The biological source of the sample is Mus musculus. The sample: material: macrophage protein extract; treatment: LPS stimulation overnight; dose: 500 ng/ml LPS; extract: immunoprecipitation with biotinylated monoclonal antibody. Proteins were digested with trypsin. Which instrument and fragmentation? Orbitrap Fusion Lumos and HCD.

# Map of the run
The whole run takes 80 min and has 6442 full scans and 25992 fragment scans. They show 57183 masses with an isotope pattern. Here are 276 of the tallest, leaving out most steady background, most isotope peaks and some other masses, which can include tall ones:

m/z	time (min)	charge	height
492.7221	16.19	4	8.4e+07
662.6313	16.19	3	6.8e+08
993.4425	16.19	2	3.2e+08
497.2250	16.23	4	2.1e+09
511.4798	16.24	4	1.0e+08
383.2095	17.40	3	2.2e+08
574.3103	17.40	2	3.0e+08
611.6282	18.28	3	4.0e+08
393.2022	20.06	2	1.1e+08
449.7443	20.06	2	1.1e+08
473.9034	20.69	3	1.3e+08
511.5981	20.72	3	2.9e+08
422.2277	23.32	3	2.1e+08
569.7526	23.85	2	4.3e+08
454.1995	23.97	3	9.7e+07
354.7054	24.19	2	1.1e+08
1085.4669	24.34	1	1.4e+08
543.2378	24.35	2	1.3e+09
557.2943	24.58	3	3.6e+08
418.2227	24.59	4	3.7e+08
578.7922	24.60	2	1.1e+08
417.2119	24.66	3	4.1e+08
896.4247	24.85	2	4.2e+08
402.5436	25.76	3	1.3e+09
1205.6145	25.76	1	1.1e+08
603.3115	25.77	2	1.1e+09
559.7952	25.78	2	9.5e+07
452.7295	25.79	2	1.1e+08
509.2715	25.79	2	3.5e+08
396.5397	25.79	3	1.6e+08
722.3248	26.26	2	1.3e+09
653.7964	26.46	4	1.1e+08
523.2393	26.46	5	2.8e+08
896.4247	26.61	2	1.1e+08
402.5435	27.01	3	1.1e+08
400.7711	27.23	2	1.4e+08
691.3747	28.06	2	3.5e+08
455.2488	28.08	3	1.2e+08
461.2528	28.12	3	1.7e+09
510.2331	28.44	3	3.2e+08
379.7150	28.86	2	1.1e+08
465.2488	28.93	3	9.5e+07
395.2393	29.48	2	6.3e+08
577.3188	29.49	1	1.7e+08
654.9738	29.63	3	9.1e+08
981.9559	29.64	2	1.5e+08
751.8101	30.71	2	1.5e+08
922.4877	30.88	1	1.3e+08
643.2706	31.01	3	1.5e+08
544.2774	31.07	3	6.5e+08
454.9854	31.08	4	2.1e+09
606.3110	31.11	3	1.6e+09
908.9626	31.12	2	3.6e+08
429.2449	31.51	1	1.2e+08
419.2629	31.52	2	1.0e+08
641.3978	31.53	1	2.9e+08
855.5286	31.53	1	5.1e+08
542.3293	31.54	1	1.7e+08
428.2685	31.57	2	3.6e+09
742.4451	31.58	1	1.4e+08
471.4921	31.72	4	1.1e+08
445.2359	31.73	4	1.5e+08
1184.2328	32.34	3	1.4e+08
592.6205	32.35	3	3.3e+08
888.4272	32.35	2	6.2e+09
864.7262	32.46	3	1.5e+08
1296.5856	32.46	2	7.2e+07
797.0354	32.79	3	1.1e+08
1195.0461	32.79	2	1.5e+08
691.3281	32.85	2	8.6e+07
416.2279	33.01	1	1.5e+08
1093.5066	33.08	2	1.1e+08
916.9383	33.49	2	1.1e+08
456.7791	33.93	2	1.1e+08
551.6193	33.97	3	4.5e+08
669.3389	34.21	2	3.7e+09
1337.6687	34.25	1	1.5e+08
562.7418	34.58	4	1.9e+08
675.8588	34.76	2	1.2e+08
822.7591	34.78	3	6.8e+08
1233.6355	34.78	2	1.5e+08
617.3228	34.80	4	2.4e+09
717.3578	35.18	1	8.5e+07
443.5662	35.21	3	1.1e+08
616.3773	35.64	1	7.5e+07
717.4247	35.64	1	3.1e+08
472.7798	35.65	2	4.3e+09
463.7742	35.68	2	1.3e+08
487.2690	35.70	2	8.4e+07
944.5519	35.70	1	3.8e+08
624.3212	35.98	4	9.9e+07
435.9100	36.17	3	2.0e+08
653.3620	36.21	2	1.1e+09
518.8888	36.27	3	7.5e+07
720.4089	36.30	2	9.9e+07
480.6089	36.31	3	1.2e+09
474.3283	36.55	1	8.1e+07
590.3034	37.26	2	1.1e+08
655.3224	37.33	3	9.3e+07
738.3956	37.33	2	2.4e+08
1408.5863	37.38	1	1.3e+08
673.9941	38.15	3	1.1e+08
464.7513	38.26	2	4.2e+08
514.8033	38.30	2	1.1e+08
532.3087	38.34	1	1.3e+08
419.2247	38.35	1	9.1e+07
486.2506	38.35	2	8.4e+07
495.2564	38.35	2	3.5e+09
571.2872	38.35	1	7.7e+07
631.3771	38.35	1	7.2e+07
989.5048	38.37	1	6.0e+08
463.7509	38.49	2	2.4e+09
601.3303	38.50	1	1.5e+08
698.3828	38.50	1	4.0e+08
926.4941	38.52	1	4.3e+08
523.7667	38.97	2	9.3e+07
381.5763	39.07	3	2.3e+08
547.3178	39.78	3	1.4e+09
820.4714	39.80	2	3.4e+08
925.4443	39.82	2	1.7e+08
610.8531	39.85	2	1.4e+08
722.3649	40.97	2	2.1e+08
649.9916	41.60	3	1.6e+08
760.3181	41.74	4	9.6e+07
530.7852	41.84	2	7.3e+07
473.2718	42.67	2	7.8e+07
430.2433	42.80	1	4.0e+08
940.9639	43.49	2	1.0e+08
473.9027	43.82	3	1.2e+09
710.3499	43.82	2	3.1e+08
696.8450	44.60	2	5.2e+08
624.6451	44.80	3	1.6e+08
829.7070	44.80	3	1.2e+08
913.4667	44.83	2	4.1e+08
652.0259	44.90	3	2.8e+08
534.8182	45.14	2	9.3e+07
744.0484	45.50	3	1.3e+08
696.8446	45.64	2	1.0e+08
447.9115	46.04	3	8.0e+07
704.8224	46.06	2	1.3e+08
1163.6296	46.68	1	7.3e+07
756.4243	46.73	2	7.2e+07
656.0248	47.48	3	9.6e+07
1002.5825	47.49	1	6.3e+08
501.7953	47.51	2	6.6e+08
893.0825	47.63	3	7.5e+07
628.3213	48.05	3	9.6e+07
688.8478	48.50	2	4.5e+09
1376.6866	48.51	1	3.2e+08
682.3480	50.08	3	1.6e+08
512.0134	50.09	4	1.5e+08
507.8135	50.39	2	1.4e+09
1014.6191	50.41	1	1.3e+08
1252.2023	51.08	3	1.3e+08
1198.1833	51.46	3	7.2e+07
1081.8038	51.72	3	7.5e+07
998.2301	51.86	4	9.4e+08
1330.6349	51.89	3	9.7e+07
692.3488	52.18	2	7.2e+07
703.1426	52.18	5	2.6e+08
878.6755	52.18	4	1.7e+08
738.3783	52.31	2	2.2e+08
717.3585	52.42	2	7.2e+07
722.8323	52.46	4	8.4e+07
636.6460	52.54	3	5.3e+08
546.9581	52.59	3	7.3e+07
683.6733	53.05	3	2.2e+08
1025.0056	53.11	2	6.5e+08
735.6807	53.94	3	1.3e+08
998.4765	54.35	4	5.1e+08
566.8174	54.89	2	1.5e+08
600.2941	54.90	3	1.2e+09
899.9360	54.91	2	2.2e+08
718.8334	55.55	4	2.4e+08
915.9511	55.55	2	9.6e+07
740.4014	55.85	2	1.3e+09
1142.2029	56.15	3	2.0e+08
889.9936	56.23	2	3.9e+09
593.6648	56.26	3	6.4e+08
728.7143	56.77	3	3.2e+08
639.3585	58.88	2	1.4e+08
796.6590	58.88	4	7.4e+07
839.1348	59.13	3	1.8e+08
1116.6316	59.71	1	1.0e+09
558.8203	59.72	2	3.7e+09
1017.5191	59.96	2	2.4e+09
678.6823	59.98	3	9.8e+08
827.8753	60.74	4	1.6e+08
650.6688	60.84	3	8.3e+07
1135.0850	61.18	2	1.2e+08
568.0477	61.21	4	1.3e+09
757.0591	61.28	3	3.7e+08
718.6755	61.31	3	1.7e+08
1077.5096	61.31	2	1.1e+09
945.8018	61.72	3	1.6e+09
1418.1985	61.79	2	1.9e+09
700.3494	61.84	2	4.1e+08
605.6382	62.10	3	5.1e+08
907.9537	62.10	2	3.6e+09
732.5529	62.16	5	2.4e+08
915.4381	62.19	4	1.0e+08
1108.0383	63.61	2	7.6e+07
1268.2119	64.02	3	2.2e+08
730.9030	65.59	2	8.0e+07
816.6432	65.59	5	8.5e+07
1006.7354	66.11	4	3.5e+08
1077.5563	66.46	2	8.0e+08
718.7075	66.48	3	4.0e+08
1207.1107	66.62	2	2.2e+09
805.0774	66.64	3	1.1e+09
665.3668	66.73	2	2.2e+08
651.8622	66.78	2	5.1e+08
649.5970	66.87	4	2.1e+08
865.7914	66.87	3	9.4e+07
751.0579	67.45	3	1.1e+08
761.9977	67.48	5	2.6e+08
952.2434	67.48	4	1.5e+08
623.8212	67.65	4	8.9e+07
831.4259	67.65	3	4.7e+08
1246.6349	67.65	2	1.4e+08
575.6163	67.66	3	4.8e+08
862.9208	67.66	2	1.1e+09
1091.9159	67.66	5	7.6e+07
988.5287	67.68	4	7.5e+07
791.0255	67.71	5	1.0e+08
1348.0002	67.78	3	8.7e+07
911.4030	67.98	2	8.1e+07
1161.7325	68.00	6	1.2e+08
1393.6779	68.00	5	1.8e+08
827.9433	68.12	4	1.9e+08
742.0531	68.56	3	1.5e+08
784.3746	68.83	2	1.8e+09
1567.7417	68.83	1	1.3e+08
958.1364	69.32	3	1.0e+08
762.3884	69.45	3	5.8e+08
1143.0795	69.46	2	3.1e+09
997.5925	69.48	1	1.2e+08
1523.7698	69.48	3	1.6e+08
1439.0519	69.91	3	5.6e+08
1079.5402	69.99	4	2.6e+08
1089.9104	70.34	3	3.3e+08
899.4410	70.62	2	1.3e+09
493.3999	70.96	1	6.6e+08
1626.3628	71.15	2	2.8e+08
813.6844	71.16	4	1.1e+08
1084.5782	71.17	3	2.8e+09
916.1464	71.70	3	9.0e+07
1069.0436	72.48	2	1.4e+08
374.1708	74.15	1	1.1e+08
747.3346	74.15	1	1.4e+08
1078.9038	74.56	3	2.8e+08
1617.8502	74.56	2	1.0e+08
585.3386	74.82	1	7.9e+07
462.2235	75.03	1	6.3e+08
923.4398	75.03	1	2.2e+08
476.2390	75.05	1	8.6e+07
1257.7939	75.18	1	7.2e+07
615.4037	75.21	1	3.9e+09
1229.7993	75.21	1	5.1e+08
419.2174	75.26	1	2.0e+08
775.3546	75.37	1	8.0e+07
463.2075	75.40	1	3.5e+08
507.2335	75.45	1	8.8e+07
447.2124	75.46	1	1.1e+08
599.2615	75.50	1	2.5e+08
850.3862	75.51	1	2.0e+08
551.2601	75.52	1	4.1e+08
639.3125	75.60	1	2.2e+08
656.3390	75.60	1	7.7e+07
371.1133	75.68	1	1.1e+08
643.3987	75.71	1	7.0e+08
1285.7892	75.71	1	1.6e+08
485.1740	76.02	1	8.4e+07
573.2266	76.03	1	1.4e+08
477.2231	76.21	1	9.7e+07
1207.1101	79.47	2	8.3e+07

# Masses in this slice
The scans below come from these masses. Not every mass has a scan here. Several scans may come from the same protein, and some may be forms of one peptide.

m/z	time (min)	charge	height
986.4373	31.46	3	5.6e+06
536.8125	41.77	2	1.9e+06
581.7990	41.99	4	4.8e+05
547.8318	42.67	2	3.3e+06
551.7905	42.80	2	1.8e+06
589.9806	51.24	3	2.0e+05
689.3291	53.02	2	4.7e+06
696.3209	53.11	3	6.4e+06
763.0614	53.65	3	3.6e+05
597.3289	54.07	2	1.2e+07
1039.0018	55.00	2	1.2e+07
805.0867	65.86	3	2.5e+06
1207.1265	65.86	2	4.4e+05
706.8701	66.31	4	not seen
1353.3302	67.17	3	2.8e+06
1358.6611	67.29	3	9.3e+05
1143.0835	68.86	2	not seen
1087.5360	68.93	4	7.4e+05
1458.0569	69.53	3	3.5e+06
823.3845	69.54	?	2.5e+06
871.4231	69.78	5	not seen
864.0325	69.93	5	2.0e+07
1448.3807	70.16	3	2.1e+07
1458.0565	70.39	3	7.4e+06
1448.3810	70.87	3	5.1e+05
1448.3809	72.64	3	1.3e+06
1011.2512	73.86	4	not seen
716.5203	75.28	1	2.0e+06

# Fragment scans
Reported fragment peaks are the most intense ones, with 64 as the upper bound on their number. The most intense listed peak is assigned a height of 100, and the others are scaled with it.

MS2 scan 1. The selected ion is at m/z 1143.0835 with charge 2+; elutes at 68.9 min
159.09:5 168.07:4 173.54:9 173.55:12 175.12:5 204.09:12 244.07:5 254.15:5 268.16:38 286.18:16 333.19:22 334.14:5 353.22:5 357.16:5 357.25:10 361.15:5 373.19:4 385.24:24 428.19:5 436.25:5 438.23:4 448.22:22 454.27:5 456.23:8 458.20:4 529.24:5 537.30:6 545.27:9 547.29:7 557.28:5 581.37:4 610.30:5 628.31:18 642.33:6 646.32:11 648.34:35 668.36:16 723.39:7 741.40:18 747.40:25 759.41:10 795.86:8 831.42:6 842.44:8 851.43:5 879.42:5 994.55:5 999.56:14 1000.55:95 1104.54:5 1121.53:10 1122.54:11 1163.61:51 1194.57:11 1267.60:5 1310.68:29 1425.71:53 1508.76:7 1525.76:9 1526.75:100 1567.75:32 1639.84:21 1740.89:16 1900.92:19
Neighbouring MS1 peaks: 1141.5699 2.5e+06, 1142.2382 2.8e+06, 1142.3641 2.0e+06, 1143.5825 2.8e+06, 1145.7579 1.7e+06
Identified fragments:
y2	333.19
y3	448.22
y4	547.29
y5	648.34
y6	747.40
y9	1000.55
y10	1163.61
y11	1310.68
y12	1425.71
y13	1526.75
y14	1639.84
y15	1740.89
y16	1900.92
b3	286.18
b4	385.24
b5	545.27
b6	646.32
b7	759.41
b10	1122.54
b3-H2O	268.16
b6-H2O	628.31
b7-H2O	741.40
b8-H2O	842.44
b10-H2O	1104.54
b11-H2O	1267.60
a4	357.25
int. PGV	254.15
int. PGVV	353.22
int. VC(cam)T	361.15
int. LVC(cam)	373.19
int. PGVVT	454.27
imm W	159.09
Candidates:
1) ATLVC(cam)TITDFYPGVVTVDWK	near certain, 99%

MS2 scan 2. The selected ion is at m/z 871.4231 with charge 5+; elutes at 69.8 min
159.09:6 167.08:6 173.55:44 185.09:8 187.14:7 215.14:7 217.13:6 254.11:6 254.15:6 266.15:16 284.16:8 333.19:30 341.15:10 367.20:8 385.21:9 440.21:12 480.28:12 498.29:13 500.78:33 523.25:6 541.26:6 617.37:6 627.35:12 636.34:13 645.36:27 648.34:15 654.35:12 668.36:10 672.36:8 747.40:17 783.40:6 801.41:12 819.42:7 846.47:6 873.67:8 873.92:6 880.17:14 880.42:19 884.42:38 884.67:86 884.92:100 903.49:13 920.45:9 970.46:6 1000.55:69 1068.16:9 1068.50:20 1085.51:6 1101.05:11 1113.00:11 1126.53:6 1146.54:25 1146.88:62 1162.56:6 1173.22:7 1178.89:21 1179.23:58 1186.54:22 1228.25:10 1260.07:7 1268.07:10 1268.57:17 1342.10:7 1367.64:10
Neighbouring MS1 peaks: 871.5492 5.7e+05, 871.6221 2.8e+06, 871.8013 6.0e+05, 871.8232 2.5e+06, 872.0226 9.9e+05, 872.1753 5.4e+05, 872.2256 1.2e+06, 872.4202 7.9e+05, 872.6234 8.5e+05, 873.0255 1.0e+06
Identified fragments:
y2	333.19
y5	648.34
y6	747.40
y7	846.47
y8	903.49
y9	1000.55
y9²⁺	500.78
y30³⁺	1146.54
y31³⁺	1178.89
b7	672.36
b8	819.42
b3-H2O	254.11
b4-H2O	341.15
b5-H2O	440.21
b6-H2O	541.26
b7-H2O	654.35
b8-H2O	801.41
int. PGV	254.15
int. PSV-H2O	266.15
int. PSV	284.16
int. PSVT	385.21
int. PSVTL	498.29
int. PSVTLF	645.36
imm W	159.09
y30³⁺+i	1146.88
y31³⁺+i	1179.23
Candidates:
1) SSPSVTLFPPSSEELETNKATLVC(cam)TITDFYPGVVTVDWK and a calcium ion in place of two protons (+37.947 Da), position not fixed by the fragments	toss-up, 40%

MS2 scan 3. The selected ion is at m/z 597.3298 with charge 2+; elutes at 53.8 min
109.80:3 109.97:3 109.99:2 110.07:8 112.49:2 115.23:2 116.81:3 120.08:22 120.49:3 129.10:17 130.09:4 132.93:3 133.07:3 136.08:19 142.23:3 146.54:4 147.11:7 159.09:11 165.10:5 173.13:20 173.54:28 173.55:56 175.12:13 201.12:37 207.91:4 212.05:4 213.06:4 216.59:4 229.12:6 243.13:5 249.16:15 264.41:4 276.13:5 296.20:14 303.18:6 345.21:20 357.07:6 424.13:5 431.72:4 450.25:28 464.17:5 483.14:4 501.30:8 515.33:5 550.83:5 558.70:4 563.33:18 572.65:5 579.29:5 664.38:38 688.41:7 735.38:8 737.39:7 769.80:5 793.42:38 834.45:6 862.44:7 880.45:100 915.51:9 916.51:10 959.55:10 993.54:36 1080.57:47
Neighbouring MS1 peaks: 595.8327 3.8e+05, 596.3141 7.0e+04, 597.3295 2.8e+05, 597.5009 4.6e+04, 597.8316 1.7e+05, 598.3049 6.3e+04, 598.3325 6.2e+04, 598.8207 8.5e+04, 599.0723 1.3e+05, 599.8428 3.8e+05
Identified fragments:
y1	175.12
y2	303.18
y3	450.25
y4	563.33
y5	664.38
y6	793.42
y7	880.45
y8	993.54
y9	1080.57
b2	201.12
y7-H2O	862.44
y7-H2O²⁺	431.72
b3-H2O	296.20
a2	173.13
int. FQ	276.13
imm F	120.08
Candidates:
1) LSLSETLFQR	near certain, 99%

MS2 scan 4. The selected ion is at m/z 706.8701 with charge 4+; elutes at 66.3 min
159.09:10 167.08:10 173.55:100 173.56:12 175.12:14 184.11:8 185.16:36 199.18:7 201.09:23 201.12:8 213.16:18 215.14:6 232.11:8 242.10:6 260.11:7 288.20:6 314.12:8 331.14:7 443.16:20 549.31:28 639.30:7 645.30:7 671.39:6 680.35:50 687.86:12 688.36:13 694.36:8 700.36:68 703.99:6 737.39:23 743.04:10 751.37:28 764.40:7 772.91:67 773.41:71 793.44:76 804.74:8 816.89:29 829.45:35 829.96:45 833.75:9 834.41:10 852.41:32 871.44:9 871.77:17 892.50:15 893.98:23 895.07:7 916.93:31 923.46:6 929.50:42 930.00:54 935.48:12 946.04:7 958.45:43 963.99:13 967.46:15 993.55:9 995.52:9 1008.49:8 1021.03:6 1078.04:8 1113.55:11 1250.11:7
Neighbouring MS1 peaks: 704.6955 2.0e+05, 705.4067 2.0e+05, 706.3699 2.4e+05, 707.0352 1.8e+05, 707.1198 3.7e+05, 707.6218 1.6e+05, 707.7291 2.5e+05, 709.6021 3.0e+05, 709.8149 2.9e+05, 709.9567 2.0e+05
Identified fragments:
y7	923.46
y15²⁺	935.48
y16²⁺	963.99
y18²⁺	1078.04
y19²⁺	1113.55
y20³⁺	804.74
y21²⁺	1250.11
y21³⁺	833.75
y22³⁺	871.44
b2	213.16
a2	185.16
imm W	159.09
y22³⁺+i	871.77
Candidates:
1) LVLSWADLGPDKYLSDKDFQC(cam)LIK	very likely, 90%

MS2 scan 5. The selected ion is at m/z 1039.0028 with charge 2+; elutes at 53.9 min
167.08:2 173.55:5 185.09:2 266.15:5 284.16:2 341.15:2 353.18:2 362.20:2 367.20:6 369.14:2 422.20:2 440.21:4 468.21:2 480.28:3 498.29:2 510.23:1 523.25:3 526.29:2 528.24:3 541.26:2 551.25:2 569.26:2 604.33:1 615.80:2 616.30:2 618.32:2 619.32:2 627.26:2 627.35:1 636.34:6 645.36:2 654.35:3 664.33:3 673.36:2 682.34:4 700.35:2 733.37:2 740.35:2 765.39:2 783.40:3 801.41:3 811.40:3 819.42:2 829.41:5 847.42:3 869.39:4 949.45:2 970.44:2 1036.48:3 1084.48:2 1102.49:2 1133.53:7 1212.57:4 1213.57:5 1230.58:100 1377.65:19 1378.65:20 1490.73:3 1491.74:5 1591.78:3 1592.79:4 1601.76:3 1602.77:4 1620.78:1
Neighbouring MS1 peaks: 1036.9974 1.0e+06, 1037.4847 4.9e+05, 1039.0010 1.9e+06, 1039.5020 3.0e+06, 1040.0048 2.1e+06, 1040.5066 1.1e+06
Identified fragments:
y3	362.20
y5	604.33
y6	733.37
y8	949.45
y9	1036.48
y10	1133.53
y11	1230.58
y11²⁺	615.80
y12	1377.65
y13	1490.73
y14	1591.78
b7	700.35
b8	847.42
y9-NH3²⁺	510.23
y11-H2O	1212.57
y11-NH3	1213.57
b4-H2O	369.14
b5-H2O	468.21
b6-H2O	569.26
b7-H2O	682.34
b8-H2O	829.41
a8	819.42
int. SP-H2O	167.08
int. SP	185.09
int. PSV-H2O	266.15
int. PSV	284.16
int. PSVTL	498.29
int. PPSSEE	627.26
int. PSVTLF	645.36
y11²⁺+i	616.30
y12+i	1378.65
y13+i	1491.74
y14+i	1592.79
Candidates:
1) (fo)-SSPSVTLFPPSSEELETNK	long shot, 25%
2) SS(fo)PSVTLFPPSSEELETNK	long shot, 20%
3) SSPS(fo)VTLFPPSSEELETNK	long shot, 20%
4) S(fo)SPSVTLFPPSSEELETNK	long shot, 20%
The site of the modification is ambiguous.

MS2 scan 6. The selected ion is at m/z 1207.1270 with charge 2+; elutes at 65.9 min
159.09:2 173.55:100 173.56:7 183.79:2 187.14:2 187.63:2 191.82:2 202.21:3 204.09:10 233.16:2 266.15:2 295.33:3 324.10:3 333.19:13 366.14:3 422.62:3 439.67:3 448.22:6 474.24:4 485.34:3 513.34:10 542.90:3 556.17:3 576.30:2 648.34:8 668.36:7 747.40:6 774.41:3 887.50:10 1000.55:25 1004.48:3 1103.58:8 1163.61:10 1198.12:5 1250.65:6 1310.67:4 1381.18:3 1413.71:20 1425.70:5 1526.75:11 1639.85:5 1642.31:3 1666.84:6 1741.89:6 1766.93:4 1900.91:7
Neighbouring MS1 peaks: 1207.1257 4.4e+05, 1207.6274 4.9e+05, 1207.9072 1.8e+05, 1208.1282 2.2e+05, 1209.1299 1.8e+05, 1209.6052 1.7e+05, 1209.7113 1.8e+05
Against scan 1, this peptide measures about 128.09 Da heavier. Shared peaks include that scan's y6, y9, y10, y11, y12, y13, y14 and y16. Shifted by that mass: scan 1's b4 to 513.34 (b5 here), b6 to 774.41 (b7 here), b7 to 887.50 (b8 here), b10 to 1250.65 (b11 here).
Identified fragments:
y2	333.19
y3	448.22
y5	648.34
y6	747.40
y9	1000.55
y10	1163.61
y11	1310.67
y12	1425.70
y13	1526.75
y14	1639.85
y16	1900.91
b5	513.34
b7	774.41
b8	887.50
b10	1103.58
b11	1250.65
b12	1413.71
b15	1666.84
a5	485.34
p-H2O²⁺	1198.12
int. TLVC(cam)	474.24
imm W	159.09
Candidates:
1) KATLVC(cam)TITDFYPGVVTVDWK	near certain, 99%

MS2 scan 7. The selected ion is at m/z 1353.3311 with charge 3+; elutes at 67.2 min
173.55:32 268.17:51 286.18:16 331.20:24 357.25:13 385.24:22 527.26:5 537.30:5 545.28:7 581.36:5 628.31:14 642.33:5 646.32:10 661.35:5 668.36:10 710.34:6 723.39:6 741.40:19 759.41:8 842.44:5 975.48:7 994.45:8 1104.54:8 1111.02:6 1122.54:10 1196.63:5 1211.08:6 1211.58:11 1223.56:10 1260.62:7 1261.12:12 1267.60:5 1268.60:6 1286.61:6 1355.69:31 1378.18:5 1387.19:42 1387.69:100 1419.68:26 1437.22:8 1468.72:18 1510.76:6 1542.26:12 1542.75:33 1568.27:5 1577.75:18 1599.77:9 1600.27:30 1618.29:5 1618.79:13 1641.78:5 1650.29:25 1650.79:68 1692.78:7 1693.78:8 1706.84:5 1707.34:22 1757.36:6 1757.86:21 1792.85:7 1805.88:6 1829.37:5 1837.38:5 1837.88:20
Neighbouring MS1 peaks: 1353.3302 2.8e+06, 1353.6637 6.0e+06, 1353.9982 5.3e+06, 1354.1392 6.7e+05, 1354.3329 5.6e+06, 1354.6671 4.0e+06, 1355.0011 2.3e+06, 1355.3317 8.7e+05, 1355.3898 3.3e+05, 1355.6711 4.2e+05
Relative to scan 1, the neutral mass is about 1772.82 Da heavier. Recurring here: that scan's b3, b4, b5, b6, b7 and b10.
Identified fragments:
y3	331.20
y6	661.35
y9	994.45
y11	1223.56
y13	1419.68
y13²⁺	710.34
y15	1577.75
y16	1692.78
y20²⁺	1111.02
y22²⁺	1211.08
y23²⁺	1260.62
y26²⁺	1387.19
y28²⁺	1542.26
y29²⁺	1599.77
y30²⁺	1650.29
y31²⁺	1706.84
y32²⁺	1757.36
y33²⁺	1837.38
b3	286.18
b4	385.24
b5	545.28
b6	646.32
b7	759.41
b9	975.48
b10	1122.54
y13-CH4SO	1355.69
y26-H2O²⁺	1378.18
y30-CH4SO²⁺	1618.29
y30-NH3²⁺	1641.78
b3-H2O	268.17
b5-H2O	527.26
b6-H2O	628.31
b7-H2O	741.40
b8-H2O	842.44
b10-H2O	1104.54
b11-H2O	1267.60
b23-NH3²⁺	1261.12
a4	357.25
y22²⁺+i	1211.58
b11-H2O+i	1268.60
y26²⁺+i	1387.69
y28²⁺+i	1542.75
y29²⁺+i	1600.27
y30-CH4SO²⁺+i	1618.79
y30²⁺+i	1650.79
y16+i	1693.78
y32²⁺+i	1757.86
y33²⁺+i	1837.88
Candidates:
1) ATLVC(cam)TITDFYPGVVTVDWKVDGTPVTQGM(ox)ETTQPSK	near certain, 99%

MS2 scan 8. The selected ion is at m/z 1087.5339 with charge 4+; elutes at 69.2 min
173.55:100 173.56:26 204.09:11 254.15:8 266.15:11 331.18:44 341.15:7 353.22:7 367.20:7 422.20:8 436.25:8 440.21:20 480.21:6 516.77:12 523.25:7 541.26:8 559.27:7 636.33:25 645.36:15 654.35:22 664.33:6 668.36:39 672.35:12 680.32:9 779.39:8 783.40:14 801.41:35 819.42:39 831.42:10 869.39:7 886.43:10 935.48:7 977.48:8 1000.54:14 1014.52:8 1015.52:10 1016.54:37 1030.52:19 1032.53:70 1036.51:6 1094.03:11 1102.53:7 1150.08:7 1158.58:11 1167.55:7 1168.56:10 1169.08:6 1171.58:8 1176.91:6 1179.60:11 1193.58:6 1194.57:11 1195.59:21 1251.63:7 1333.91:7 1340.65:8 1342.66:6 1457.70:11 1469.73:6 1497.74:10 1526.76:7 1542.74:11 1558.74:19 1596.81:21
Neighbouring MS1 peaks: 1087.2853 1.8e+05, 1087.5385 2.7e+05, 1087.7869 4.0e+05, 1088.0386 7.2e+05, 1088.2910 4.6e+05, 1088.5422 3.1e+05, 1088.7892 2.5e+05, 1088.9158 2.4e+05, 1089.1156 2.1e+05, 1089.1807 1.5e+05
Identified fragments:
y3	480.21
y5	680.32
y6	779.39
y8	935.48
y9	1032.53
y9²⁺	516.77
y10	1195.59
y11	1342.66
y12	1457.70
y31³⁺	1176.91
b6	559.27
b7	672.35
b8	819.42
b15	1558.74
b22²⁺	1158.58
y9-H2O	1014.52
y9-NH3	1015.52
b4-H2O	341.15
b5-H2O	440.21
b6-H2O	541.26
b7-H2O	654.35
b8-H2O	801.41
b22-NH3²⁺	1150.08
int. PGV	254.15
int. PGVV	353.22
int. PSVTLF	645.36
Candidates:
1) SSPSVTLFPPSSEELETNKATLVC(cam)TITDFYPGVVTVDW(diox)K	toss-up, 40%

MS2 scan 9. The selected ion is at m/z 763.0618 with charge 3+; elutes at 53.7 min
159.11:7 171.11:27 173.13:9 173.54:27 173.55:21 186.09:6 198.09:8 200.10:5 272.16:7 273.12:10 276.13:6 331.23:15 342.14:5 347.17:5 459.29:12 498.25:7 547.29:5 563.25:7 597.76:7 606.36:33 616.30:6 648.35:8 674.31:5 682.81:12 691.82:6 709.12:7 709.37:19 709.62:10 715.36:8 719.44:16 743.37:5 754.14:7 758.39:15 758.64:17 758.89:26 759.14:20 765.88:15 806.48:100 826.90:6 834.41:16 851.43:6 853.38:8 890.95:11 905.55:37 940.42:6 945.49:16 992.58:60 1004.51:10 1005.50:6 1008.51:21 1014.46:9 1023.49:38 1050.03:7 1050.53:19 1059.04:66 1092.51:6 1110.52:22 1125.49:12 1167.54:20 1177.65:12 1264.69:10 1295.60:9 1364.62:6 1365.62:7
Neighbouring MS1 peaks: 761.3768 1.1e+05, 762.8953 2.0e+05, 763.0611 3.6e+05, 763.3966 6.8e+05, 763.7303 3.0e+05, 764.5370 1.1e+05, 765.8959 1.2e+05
Identified fragments:
y3	331.23
y4	459.29
y5	606.36
y6	719.44
y7	806.48
y8	905.55
y9	992.58
y11	1177.65
y12	1264.69
y18²⁺	1008.51
y19²⁺	1059.04
b2	171.11
b3	272.16
b6	648.35
b9	1023.49
b10	1110.52
b11	1167.54
b12	1295.60
b13²⁺	691.82
y19-H2O²⁺	1050.03
y19-NH3²⁺	1050.53
b10-H2O	1092.51
b13-H2O	1364.62
b13-H2O²⁺	682.81
int. GQ	186.09
int. QA	200.10
int. SGQ	273.12
int. FQ	276.13
int. FQA	347.17
b13-H2O+i	1365.62
Candidates:
1) AVTGYRDPYSGQSVSLFQALK	near certain, 99%

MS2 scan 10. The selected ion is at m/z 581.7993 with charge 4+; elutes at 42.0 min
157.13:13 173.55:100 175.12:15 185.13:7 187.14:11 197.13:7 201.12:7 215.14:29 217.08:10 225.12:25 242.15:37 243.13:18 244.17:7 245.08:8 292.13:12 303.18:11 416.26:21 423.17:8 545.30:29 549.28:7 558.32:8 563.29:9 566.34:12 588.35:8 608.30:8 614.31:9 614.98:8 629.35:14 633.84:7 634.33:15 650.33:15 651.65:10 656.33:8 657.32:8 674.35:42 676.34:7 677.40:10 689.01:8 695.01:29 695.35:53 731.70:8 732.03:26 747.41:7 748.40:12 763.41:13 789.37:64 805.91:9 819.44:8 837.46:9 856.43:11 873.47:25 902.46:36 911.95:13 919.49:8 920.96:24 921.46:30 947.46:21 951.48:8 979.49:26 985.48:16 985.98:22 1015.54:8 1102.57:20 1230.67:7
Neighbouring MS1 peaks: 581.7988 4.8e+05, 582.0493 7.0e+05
Identified fragments:
y1	175.12
y2	303.18
y3	416.26
y4	545.30
y5	674.35
y6	789.37
y7	902.46
y8	1015.54
y9	1102.57
y10	1230.67
y12²⁺	748.40
y13²⁺	805.91
y14²⁺	856.43
y15²⁺	920.96
y15³⁺	614.31
y16²⁺	985.48
y16³⁺	657.32
y17³⁺	695.01
b2	242.15
y5-H2O	656.33
y15-H2O²⁺	911.95
b2-NH3	225.12
int. SI	201.12
int. LE-CO	215.14
int. TD	217.08
int. LE	243.13
int. DE	245.08
y17³⁺+i	695.35
y15²⁺+i	921.46
y16²⁺+i	985.98
Candidates:
1) LQLEETDHQKSILDEELQR	near certain, 99%

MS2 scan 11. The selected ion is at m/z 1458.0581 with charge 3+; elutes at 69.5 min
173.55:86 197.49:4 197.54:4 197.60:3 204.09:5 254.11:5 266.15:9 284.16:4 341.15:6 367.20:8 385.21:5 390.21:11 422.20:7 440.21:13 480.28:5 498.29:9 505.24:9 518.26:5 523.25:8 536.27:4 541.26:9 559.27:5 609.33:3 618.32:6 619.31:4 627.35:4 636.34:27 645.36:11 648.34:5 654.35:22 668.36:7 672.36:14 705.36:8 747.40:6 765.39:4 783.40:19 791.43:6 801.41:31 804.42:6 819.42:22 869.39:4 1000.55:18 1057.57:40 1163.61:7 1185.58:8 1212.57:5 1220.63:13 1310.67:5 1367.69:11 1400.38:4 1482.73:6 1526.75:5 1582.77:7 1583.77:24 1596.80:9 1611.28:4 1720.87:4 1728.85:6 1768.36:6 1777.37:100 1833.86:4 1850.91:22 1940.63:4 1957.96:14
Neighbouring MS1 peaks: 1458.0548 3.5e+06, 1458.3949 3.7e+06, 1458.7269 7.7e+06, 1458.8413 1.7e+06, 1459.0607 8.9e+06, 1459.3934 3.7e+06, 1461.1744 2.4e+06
Identified fragments:
y2	390.21
y3	505.24
y5	705.36
y6	804.42
y9	1057.57
y10	1220.63
y11	1367.69
y12	1482.73
y13	1583.77
y30²⁺	1728.85
y31²⁺	1777.37
y32²⁺	1850.91
b6	559.27
b7	672.36
b8	819.42
y31-H2O²⁺	1768.36
b3-H2O	254.11
b4-H2O	341.15
b5-H2O	440.21
b6-H2O	541.26
b7-H2O	654.35
b8-H2O	801.41
a8	791.43
int. PSV-H2O	266.15
int. PSV	284.16
int. PSVT	385.21
int. PSVTL	498.29
int. PSVTLF	645.36
Candidates:
1) SSPSVTLFPPSSEELETNKATLVC(cam)TITDFYPGVVTVDWK(cam)	long shot, 35%

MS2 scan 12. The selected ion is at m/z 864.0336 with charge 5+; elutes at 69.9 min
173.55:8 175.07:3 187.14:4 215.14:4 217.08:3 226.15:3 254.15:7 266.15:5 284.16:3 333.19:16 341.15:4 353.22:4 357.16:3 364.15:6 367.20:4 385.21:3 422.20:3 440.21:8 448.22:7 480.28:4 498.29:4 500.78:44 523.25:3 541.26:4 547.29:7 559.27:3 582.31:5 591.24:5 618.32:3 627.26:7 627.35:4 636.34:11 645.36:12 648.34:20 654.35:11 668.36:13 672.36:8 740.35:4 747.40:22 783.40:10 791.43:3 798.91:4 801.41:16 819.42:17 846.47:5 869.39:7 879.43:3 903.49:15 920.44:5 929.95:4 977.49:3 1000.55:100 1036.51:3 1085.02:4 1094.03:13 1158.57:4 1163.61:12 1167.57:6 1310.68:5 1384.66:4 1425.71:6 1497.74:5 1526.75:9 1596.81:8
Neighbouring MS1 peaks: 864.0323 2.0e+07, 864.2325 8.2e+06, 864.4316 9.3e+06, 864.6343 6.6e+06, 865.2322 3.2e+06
Identified fragments:
y2	333.19
y3	448.22
y4	547.29
y5	648.34
y6	747.40
y7	846.47
y8	903.49
y9	1000.55
y9²⁺	500.78
y10	1163.61
y10²⁺	582.31
y11	1310.68
y12	1425.71
y13	1526.75
b2	175.07
b6	559.27
b7	672.36
b8	819.42
b4-H2O	341.15
b5-H2O	440.21
b6-H2O	541.26
b7-H2O	654.35
b8-H2O	801.41
a8	791.43
int. TL-CO	187.14
int. TL	215.14
int. SE	217.08
int. PGV	254.15
int. PSV-H2O	266.15
int. PSV	284.16
int. PGVV	353.22
int. TDF	364.15
int. PSVT	385.21
int. PSVTL	498.29
int. PPSSEE	627.26
int. PSVTLF	645.36
Candidates:
1) SSPSVTLFPPSSEELETNKATLVC(cam)TITDFYPGVVTVDWK with an M+1 precursor	very likely, 90%

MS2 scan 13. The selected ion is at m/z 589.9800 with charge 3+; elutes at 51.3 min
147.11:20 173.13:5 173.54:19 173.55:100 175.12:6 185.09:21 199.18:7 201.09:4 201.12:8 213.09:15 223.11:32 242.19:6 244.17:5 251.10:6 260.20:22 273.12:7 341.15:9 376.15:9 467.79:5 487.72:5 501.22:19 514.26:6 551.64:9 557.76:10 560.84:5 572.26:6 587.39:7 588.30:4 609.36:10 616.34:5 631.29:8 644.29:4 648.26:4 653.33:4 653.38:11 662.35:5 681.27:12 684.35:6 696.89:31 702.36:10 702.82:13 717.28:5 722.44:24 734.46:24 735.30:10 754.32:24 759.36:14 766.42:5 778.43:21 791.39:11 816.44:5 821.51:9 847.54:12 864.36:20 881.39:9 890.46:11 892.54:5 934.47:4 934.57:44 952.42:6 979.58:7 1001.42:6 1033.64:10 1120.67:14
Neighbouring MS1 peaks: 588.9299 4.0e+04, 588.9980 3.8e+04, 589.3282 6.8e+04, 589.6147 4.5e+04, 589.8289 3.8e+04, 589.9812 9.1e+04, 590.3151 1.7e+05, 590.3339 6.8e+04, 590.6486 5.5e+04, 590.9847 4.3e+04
Identified fragments:
y1	147.11
y5	587.39
y6	734.46
y7	847.54
y8	934.57
y8²⁺	467.79
y9	1033.64
y10	1120.67
y10²⁺	560.84
y12²⁺	653.38
y13²⁺	696.89
y14²⁺	778.43
y15³⁺	551.64
b2	213.09
b3	376.15
b6	648.26
b7	735.30
b7-H2O	717.28
a2	185.09
int. SGQ	273.12
Candidates:
1) DPYSGQSVSLFQALKK	very likely, 95%

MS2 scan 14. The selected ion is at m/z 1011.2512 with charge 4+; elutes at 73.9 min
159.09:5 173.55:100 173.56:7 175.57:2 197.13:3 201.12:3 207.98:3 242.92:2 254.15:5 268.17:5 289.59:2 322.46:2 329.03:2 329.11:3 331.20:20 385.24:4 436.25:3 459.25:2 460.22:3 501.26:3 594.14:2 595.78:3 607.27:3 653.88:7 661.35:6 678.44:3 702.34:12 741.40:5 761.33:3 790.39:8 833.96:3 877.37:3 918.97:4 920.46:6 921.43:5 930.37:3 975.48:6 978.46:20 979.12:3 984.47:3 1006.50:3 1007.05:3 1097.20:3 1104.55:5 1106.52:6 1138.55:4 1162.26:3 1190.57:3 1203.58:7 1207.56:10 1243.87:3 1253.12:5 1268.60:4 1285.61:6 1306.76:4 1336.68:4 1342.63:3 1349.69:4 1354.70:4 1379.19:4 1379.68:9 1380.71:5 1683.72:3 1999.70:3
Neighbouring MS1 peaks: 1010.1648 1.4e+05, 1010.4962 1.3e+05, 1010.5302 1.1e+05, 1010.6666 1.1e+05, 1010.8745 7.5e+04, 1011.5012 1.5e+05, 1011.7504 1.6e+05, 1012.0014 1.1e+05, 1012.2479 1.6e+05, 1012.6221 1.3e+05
Relative to scan 7, the neutral mass is about 16.00 Da lighter. Recurring here: that scan's b4, b9, y3 and y6. Moved by the same mass, divided by the ion's charge: scan 7's y9 to 978.46, y11 to 1207.56, y13²⁺ to 702.34, y26²⁺ to 1379.19.
Identified fragments:
y3	331.20
y4	459.25
y6	661.35
y7	790.39
y8	921.43
y9	978.46
y10	1106.52
y11	1207.56
y13²⁺	702.34
y26²⁺	1379.19
b4	385.24
b9	975.48
b11	1285.61
b3-H2O	268.17
b7-H2O	741.40
b10-H2O	1104.55
int. PGV	254.15
imm W	159.09
y26²⁺+i	1379.68
Candidates:
1) ATLVC(cam)TITDFYPGVVTVDWKVDGTPVTQGMETTQPSK	very likely, 90%

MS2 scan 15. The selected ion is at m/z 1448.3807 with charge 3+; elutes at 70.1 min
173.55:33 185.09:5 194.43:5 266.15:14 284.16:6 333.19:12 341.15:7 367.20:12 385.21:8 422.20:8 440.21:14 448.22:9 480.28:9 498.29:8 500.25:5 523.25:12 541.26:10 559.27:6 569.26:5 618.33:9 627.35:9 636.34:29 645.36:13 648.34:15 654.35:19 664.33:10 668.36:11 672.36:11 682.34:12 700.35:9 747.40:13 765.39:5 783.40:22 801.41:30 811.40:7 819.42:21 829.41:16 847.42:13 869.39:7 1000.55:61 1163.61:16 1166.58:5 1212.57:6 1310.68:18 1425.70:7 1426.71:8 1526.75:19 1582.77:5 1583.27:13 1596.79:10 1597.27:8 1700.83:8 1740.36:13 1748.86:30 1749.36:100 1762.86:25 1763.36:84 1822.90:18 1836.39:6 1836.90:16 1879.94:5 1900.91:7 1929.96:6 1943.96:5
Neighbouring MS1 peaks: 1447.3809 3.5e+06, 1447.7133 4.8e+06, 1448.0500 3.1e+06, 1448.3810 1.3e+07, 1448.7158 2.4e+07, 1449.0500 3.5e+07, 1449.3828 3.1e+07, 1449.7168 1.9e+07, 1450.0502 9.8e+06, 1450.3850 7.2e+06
Identified fragments:
y2	333.19
y3	448.22
y5	648.34
y6	747.40
y9	1000.55
y10	1163.61
y11	1310.68
y12	1425.70
y13	1526.75
y16	1900.91
y31²⁺	1762.86
y32²⁺	1836.39
b6	559.27
b7	672.36
b8	819.42
b4-H2O	341.15
b5-H2O	440.21
b6-H2O	541.26
b7-H2O	654.35
b8-H2O	801.41
int. SP	185.09
int. PSV-H2O	266.15
int. PSV	284.16
int. PSVT	385.21
int. PSVTL	498.29
int. PSVTLF	645.36
y12+i	1426.71
y31²⁺+i	1763.36
y32²⁺+i	1836.90
Candidates:
1) SSPSVTLFPPS(fo)SEELETNKATLVC(cam)TITDFYPGVVTVDWK	long shot, 10%
2) SSPSVTLFPPSS(fo)EELETNKATLVC(cam)TITDFYPGVVTVDWK	long shot, 10%
3) SSPSVTLFPPSSEELET(fo)NKATLVC(cam)TITDFYPGVVTVDWK	long shot, 5%
4) SSPSVTLFPPSSEELETNKAT(fo)LVC(cam)TITDFYPGVVTVDWK	long shot, 5%
The site of the modification is ambiguous.

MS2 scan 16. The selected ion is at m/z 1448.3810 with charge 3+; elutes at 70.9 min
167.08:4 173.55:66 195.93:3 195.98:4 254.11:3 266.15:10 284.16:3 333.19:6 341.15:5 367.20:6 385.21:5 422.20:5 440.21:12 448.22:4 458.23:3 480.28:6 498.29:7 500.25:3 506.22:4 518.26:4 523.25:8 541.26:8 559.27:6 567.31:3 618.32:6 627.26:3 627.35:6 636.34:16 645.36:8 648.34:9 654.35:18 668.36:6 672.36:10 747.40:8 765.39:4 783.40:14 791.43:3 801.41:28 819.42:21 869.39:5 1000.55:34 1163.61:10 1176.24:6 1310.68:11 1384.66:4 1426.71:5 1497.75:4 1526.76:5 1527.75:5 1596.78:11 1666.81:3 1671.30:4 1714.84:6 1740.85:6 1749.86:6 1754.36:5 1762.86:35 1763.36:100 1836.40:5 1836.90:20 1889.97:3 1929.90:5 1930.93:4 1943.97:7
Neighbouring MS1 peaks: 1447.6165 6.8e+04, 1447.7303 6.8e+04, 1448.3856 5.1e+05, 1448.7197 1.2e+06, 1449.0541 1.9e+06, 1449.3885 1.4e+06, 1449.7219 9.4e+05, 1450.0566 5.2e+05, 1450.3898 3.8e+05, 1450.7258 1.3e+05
Identified fragments:
y2	333.19
y3	448.22
y5	648.34
y6	747.40
y9	1000.55
y10	1163.61
y11	1310.68
y13	1526.76
y31²⁺	1762.86
y32²⁺	1836.40
b5	458.23
b6	559.27
b7	672.36
b8	819.42
y31-NH3²⁺	1754.36
b3-H2O	254.11
b4-H2O	341.15
b5-H2O	440.21
b6-H2O	541.26
b7-H2O	654.35
b8-H2O	801.41
a8	791.43
int. PSV-H2O	266.15
int. PSV	284.16
int. PSVT	385.21
int. PSVTL	498.29
int. PSVTLF	645.36
y13+i	1527.75
y31²⁺+i	1763.36
y32²⁺+i	1836.90
Candidates:
1) SSPSVTLFPPS(fo)SEELETNKATLVC(cam)TITDFYPGVVTVDWK	long shot, 10%
2) SSPSVTLFPPSS(fo)EELETNKATLVC(cam)TITDFYPGVVTVDWK	long shot, 10%
3) SSPSVTLFPPSSEELET(fo)NKATLVC(cam)TITDFYPGVVTVDWK	long shot, 5%
4) SSPSVTLFPPSSEELETNKAT(fo)LVC(cam)TITDFYPGVVTVDWK	long shot, 5%
The site of the modification is ambiguous.

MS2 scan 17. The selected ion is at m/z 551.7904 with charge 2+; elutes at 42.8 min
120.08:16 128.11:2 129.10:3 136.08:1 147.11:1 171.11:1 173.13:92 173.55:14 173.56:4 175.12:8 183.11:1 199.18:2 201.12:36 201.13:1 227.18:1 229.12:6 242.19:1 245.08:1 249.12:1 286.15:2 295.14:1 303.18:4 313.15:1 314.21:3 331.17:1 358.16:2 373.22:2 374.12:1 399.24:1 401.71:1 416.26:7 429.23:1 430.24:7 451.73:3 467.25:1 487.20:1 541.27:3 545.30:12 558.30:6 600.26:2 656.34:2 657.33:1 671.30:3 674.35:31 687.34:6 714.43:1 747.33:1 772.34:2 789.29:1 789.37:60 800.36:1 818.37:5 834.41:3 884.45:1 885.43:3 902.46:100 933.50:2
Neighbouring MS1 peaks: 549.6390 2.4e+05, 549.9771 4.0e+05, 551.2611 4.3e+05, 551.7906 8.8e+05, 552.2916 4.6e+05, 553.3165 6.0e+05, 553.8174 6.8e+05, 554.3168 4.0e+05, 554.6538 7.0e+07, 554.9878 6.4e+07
Compared with scan 10, the neutral mass is about 1221.60 Da lighter. Shared peaks include that scan's y1, y2, y3, y4, y5, y6 and y7.
Identified fragments:
y1	175.12
y2	303.18
y3	416.26
y4	545.30
y5	674.35
y6	789.37
y7	902.46
y7²⁺	451.73
b2	201.12
b3	314.21
b4	429.23
y2-NH3	286.15
y3-NH3	399.24
y5-H2O	656.34
y6-NH3	772.34
y7-H2O	884.45
y7-NH3	885.43
b2-H2O	183.11
a2	173.13
int. IL-CO	199.18
int. IL	227.18
int. LD	229.12
int. DE	245.08
int. LDE	358.16
int. DEE	374.12
int. LDEE	487.20
Candidates:
1) SILDEELQR	near certain, 99%

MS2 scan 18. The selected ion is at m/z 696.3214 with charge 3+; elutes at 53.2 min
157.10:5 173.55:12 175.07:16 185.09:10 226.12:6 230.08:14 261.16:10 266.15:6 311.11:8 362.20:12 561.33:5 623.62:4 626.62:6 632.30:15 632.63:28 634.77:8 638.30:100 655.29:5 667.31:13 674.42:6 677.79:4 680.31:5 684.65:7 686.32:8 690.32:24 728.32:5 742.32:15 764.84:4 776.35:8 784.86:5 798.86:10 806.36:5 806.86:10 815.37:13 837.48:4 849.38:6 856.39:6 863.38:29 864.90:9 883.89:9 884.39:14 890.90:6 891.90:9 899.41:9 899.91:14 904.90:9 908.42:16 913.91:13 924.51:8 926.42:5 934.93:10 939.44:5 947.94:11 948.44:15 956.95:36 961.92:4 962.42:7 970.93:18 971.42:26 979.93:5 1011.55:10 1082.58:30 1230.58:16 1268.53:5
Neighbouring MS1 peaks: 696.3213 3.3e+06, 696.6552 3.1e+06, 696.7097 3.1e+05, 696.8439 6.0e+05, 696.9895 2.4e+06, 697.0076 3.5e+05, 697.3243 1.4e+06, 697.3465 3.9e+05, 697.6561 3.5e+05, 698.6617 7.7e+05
Identified fragments:
y2	261.16
y3	362.20
y11	1268.53
y11²⁺	634.77
y13²⁺	764.84
y14²⁺	815.37
y15²⁺	864.90
y16²⁺	908.42
y17²⁺	956.95
y17³⁺	638.30
y18³⁺	667.31
b2	175.07
y14-H2O²⁺	806.36
y14-NH3²⁺	806.86
y15-NH3²⁺	856.39
y16-H2O²⁺	899.41
y16-NH3²⁺	899.91
y17-H2O²⁺	947.94
y17-NH3²⁺	948.44
p-H2O³⁺	690.32
Candidates:
1) SSPSVTLFPPSSEELETNK with a calcium ion in place of two protons (+37.947 Da); the site is not settled	toss-up, 40%

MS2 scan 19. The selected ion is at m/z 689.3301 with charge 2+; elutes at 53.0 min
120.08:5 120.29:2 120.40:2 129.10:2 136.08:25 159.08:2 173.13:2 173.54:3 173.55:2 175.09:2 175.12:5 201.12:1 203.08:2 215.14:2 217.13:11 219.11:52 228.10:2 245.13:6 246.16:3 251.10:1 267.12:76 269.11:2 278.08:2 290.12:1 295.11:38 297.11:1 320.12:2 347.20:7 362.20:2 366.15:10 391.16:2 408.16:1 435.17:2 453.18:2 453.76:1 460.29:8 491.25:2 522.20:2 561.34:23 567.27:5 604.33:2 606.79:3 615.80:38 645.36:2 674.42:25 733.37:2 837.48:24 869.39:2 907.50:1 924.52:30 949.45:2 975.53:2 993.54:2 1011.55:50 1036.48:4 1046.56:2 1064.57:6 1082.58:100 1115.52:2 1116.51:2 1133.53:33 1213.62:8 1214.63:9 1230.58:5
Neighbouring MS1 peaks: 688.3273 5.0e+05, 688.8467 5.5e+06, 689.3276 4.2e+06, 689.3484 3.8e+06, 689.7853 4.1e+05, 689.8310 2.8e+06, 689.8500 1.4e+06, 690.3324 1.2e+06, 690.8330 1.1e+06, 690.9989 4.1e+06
Identified fragments:
y3	362.20
y4	491.25
y5	604.33
y6	733.37
y8	949.45
y9	1036.48
y10	1133.53
y10²⁺	567.27
y11	1230.58
y11²⁺	615.80
b2	245.13
y1-H2O	129.10
y10-H2O	1115.52
y10-NH3	1116.51
y11-H2O²⁺	606.79
a2	217.13
imm F	120.08
Candidates:
1) FPPSSEELETNK	near certain, 99%

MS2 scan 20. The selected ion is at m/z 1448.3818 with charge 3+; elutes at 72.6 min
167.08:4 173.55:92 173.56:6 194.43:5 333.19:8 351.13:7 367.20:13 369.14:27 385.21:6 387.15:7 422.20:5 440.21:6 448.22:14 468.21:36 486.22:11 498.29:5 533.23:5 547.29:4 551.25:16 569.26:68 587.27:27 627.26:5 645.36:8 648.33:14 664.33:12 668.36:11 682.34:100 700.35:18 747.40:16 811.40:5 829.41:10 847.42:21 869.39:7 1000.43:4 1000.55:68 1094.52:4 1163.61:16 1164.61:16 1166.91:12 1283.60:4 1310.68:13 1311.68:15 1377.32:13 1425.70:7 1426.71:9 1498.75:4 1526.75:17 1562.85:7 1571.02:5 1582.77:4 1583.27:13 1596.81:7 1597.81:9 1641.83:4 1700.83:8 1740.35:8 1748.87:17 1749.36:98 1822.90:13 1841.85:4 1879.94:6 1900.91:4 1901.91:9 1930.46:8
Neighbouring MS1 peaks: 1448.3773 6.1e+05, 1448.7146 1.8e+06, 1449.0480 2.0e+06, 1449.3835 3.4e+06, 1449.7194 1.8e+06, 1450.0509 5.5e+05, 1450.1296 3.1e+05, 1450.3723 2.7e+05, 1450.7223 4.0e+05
Identified fragments:
y2	333.19
y3	448.22
y4	547.29
y5	648.33
y6	747.40
y9	1000.55
y10	1163.61
y11	1310.68
y12	1425.70
y13	1526.75
y16	1900.91
y31²⁺	1748.87
b4	387.15
b5	486.22
b6	587.27
b7	700.35
b8	847.42
b4-H2O	369.14
b5-H2O	468.21
b6-H2O	569.26
b7-H2O	682.34
b8-H2O	829.41
int. PSVT	385.21
int. PSVTL	498.29
int. PPSSEE	627.26
int. PSVTLF	645.36
y10+i	1164.61
y11+i	1311.68
y12+i	1426.71
y16+i	1901.91
Candidates:
1) (fo)-SSPSVTLFPPSSEELETNKATLVC(cam)TITDFYPGVVTVDWK	long shot, 15%
2) S(fo)SPSVTLFPPSSEELETNKATLVC(cam)TITDFYPGVVTVDWK	long shot, 10%
3) SS(fo)PSVTLFPPSSEELETNKATLVC(cam)TITDFYPGVVTVDWK	long shot, 10%
4) SSPS(fo)VTLFPPSSEELETNKATLVC(cam)TITDFYPGVVTVDWK	long shot, 10%
The site of the modification is ambiguous.

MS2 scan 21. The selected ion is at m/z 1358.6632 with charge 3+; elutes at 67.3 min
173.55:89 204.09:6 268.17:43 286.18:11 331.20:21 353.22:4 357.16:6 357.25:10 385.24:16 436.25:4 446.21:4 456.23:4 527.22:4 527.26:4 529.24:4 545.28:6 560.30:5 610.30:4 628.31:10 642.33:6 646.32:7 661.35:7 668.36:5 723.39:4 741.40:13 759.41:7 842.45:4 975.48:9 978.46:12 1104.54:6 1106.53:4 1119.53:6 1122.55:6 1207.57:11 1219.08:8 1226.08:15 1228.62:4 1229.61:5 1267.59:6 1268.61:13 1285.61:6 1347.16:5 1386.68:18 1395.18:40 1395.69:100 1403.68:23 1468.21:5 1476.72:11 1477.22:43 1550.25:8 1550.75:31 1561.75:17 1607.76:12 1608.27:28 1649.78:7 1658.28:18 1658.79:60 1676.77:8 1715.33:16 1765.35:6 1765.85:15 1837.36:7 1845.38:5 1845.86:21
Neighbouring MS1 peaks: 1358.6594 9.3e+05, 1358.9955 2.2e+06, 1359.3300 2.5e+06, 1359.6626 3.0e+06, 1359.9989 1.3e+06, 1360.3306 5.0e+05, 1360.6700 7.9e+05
Against scan 14, this peptide measures about 31.99 Da heavier. Recurring here: scan 14's b4, b9, b11, y3, y6, y9, y10 and y11. Moved by the same mass, divided by the ion's charge: that scan's y26²⁺ to 1395.18.
Identified fragments:
y3	331.20
y5	560.30
y6	661.35
y9	978.46
y10	1106.53
y11	1207.57
y13	1403.68
y15	1561.75
y16	1676.77
y22²⁺	1219.08
y23²⁺	1268.61
y26²⁺	1395.18
y27²⁺	1476.72
y28²⁺	1550.25
y29²⁺	1607.76
y30²⁺	1658.28
y32²⁺	1765.35
y33²⁺	1845.38
b3	286.18
b4	385.24
b5	545.28
b6	646.32
b7	759.41
b9	975.48
b10	1122.55
b11	1285.61
y16-H2O	1658.79
y27-NH3²⁺	1468.21
y30-NH3²⁺	1649.78
b3-H2O	268.17
b5-H2O	527.26
b6-H2O	628.31
b7-H2O	741.40
b8-H2O	842.45
b10-H2O	1104.54
b11-H2O	1267.59
a4	357.25
int. PGVV	353.22
int. TDFY	527.22
y26²⁺+i	1395.69
y29²⁺+i	1608.27
y32²⁺+i	1765.85
y33²⁺+i	1845.86
Candidates:
1) ATLVC(cam)TITDFYPGVVTVDW(diox)KVDGTPVTQGMETTQPSK	likely, 80%

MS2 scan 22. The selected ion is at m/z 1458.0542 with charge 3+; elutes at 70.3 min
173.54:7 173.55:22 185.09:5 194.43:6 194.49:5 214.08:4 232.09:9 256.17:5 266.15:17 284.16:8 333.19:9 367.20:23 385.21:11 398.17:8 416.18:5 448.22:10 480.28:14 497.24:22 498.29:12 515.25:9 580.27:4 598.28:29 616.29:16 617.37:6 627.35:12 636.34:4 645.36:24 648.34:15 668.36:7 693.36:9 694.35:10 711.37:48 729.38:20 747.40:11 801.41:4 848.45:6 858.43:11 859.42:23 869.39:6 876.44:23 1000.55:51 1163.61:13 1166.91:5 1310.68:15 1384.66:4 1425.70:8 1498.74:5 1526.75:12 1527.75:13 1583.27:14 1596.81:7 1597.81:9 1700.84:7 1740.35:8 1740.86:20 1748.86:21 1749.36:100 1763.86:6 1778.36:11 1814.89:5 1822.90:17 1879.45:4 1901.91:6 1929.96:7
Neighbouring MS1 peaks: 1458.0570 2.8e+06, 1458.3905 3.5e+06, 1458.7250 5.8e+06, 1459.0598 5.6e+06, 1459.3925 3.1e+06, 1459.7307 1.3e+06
Identified fragments:
y2	333.19
y3	448.22
y5	648.34
y6	747.40
y9	1000.55
y10	1163.61
y11	1310.68
y12	1425.70
y13	1526.75
y31²⁺	1748.86
b2	232.09
b4	416.18
b5	515.25
b6	616.29
b7	729.38
b8	876.44
b32²⁺	1763.86
y31-NH3²⁺	1740.35
b2-H2O	214.08
b4-H2O	398.17
b5-H2O	497.24
b6-H2O	598.28
b7-H2O	711.37
b8-H2O	858.43
a8	848.45
int. SP	185.09
int. GVV	256.17
int. PSV-H2O	266.15
int. PSV	284.16
int. PSVT	385.21
int. PSVTL	498.29
int. PSVTLF	645.36
y13+i	1527.75
y31-NH3²⁺+i	1740.86
Candidates:
1) (cam)-SSPSVTLFPPSSEELETNKATLVC(cam)TITDFYPGVVTVDWK	long shot, 35%

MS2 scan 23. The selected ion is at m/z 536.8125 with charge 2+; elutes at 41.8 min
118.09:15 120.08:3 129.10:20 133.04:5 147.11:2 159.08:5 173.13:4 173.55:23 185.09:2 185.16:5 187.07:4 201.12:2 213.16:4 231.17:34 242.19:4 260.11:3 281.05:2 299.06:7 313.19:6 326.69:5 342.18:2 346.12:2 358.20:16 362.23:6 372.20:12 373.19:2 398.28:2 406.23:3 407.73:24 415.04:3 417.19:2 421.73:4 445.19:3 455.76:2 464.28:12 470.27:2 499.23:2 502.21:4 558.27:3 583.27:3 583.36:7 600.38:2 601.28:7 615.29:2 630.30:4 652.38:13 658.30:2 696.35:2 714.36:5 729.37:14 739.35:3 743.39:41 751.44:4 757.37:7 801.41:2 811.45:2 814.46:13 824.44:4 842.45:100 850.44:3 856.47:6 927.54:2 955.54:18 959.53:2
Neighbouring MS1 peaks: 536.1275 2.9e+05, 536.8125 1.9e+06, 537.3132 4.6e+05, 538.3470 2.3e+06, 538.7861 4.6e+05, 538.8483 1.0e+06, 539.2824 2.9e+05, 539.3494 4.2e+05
Identified fragments:
y1	118.09
y2	231.17
y10	959.53
b2	242.19
b4	398.28
b7	583.36
b8	743.39
b8²⁺	372.20
b9	842.45
b9²⁺	421.73
b10	955.54
y2-H2O	213.16
b9-H2O	824.44
a9	814.46
a10	927.54
int. C(cam)V	260.11
int. GGAC(cam)	346.12
int. C(cam)VL	373.19
imm C(cam)	133.04
Candidates:
1) IKGVGGAC(cam)VLV	near certain, 99%

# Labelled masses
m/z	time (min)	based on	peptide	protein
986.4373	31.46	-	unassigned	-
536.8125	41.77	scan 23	IKGVGGAC(cam)VLV	Rpl27a
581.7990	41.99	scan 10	LQLEETDHQKSILDEELQR	Plec
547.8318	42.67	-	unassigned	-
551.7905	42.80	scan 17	SILDEELQR	Plec
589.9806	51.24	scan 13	DPYSGQSVSLFQALKK	Plec
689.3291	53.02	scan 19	FPPSSEELETNK	Ig lambda-1 chain C region (P01843)
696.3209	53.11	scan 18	SSPSVTLFPPSSEELETNK and a calcium ion in place of two protons (+37.947 Da), position not fixed by the fragments (only a guess)	Ig lambda-1 chain C region (P01843), if the peptide is right
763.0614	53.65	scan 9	AVTGYRDPYSGQSVSLFQALK	Plec
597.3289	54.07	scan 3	LSLSETLFQR	Inpp5d
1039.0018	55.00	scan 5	(fo)-SSPSVTLFPPSSEELETNK (only a guess)	Ig lambda-1 chain C region (P01843), if the peptide is right
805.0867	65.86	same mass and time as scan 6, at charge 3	KATLVC(cam)TITDFYPGVVTVDWK	Ig lambda-1 chain C region (P01843)
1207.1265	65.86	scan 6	KATLVC(cam)TITDFYPGVVTVDWK	Ig lambda-1 chain C region (P01843)
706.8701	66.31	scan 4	LVLSWADLGPDKYLSDKDFQC(cam)LIK	Pxk
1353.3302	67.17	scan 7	ATLVC(cam)TITDFYPGVVTVDWKVDGTPVTQGM(ox)ETTQPSK	Ig lambda-1 chain C region (P01843)
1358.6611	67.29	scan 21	ATLVC(cam)TITDFYPGVVTVDW(diox)KVDGTPVTQGMETTQPSK (uncertain)	Ig lambda-1 chain C region (P01843), if the peptide is right
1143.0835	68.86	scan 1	ATLVC(cam)TITDFYPGVVTVDWK	Ig lambda-1 chain C region (P01843)
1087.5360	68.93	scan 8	SSPSVTLFPPSSEELETNKATLVC(cam)TITDFYPGVVTVDW(diox)K (only a guess)	Ig lambda-1 chain C region (P01843), if the peptide is right
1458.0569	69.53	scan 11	SSPSVTLFPPSSEELETNKATLVC(cam)TITDFYPGVVTVDWK(cam) (only a guess)	Ig lambda-1 chain C region (P01843), if the peptide is right
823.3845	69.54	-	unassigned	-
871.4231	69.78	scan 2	SSPSVTLFPPSSEELETNKATLVC(cam)TITDFYPGVVTVDWK with a calcium ion in place of two protons (+37.947 Da); the site is not settled (only a guess)	Ig lambda-1 chain C region (P01843), if the peptide is right
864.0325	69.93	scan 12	SSPSVTLFPPSSEELETNKATLVC(cam)TITDFYPGVVTVDWK with an M+1 precursor	Ig lambda-1 chain C region (P01843)
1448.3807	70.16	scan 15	SSPSVTLFPPS(fo)SEELETNKATLVC(cam)TITDFYPGVVTVDWK (only a guess)	Ig lambda-1 chain C region (P01843), if the peptide is right
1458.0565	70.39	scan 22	(cam)-SSPSVTLFPPSSEELETNKATLVC(cam)TITDFYPGVVTVDWK (only a guess)	Ig lambda-1 chain C region (P01843), if the peptide is right
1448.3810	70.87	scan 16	SSPSVTLFPPS(fo)SEELETNKATLVC(cam)TITDFYPGVVTVDWK (only a guess)	Ig lambda-1 chain C region (P01843), if the peptide is right
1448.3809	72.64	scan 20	(fo)-SSPSVTLFPPSSEELETNKATLVC(cam)TITDFYPGVVTVDWK (only a guess)	Ig lambda-1 chain C region (P01843), if the peptide is right
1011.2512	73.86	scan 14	ATLVC(cam)TITDFYPGVVTVDWKVDGTPVTQGMETTQPSK	Ig lambda-1 chain C region (P01843)
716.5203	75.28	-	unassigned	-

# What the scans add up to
- Scans 1, 6, 7, 12, 14 and 19: 5 peptides of Ig lambda-1 chain C region (P01843). These scans cover residues 4-59 of its 105 residues. Scans 2, 5, 8, 11, 15, 16, 18, 20, 21 and 22 may belong here too.
- Scans 9, 10, 13 and 17: 4 peptides of Plectin (Plec, Q9QXS1). These scans cover residues 2338-2356 and 3245-3266 of its 4691 residues.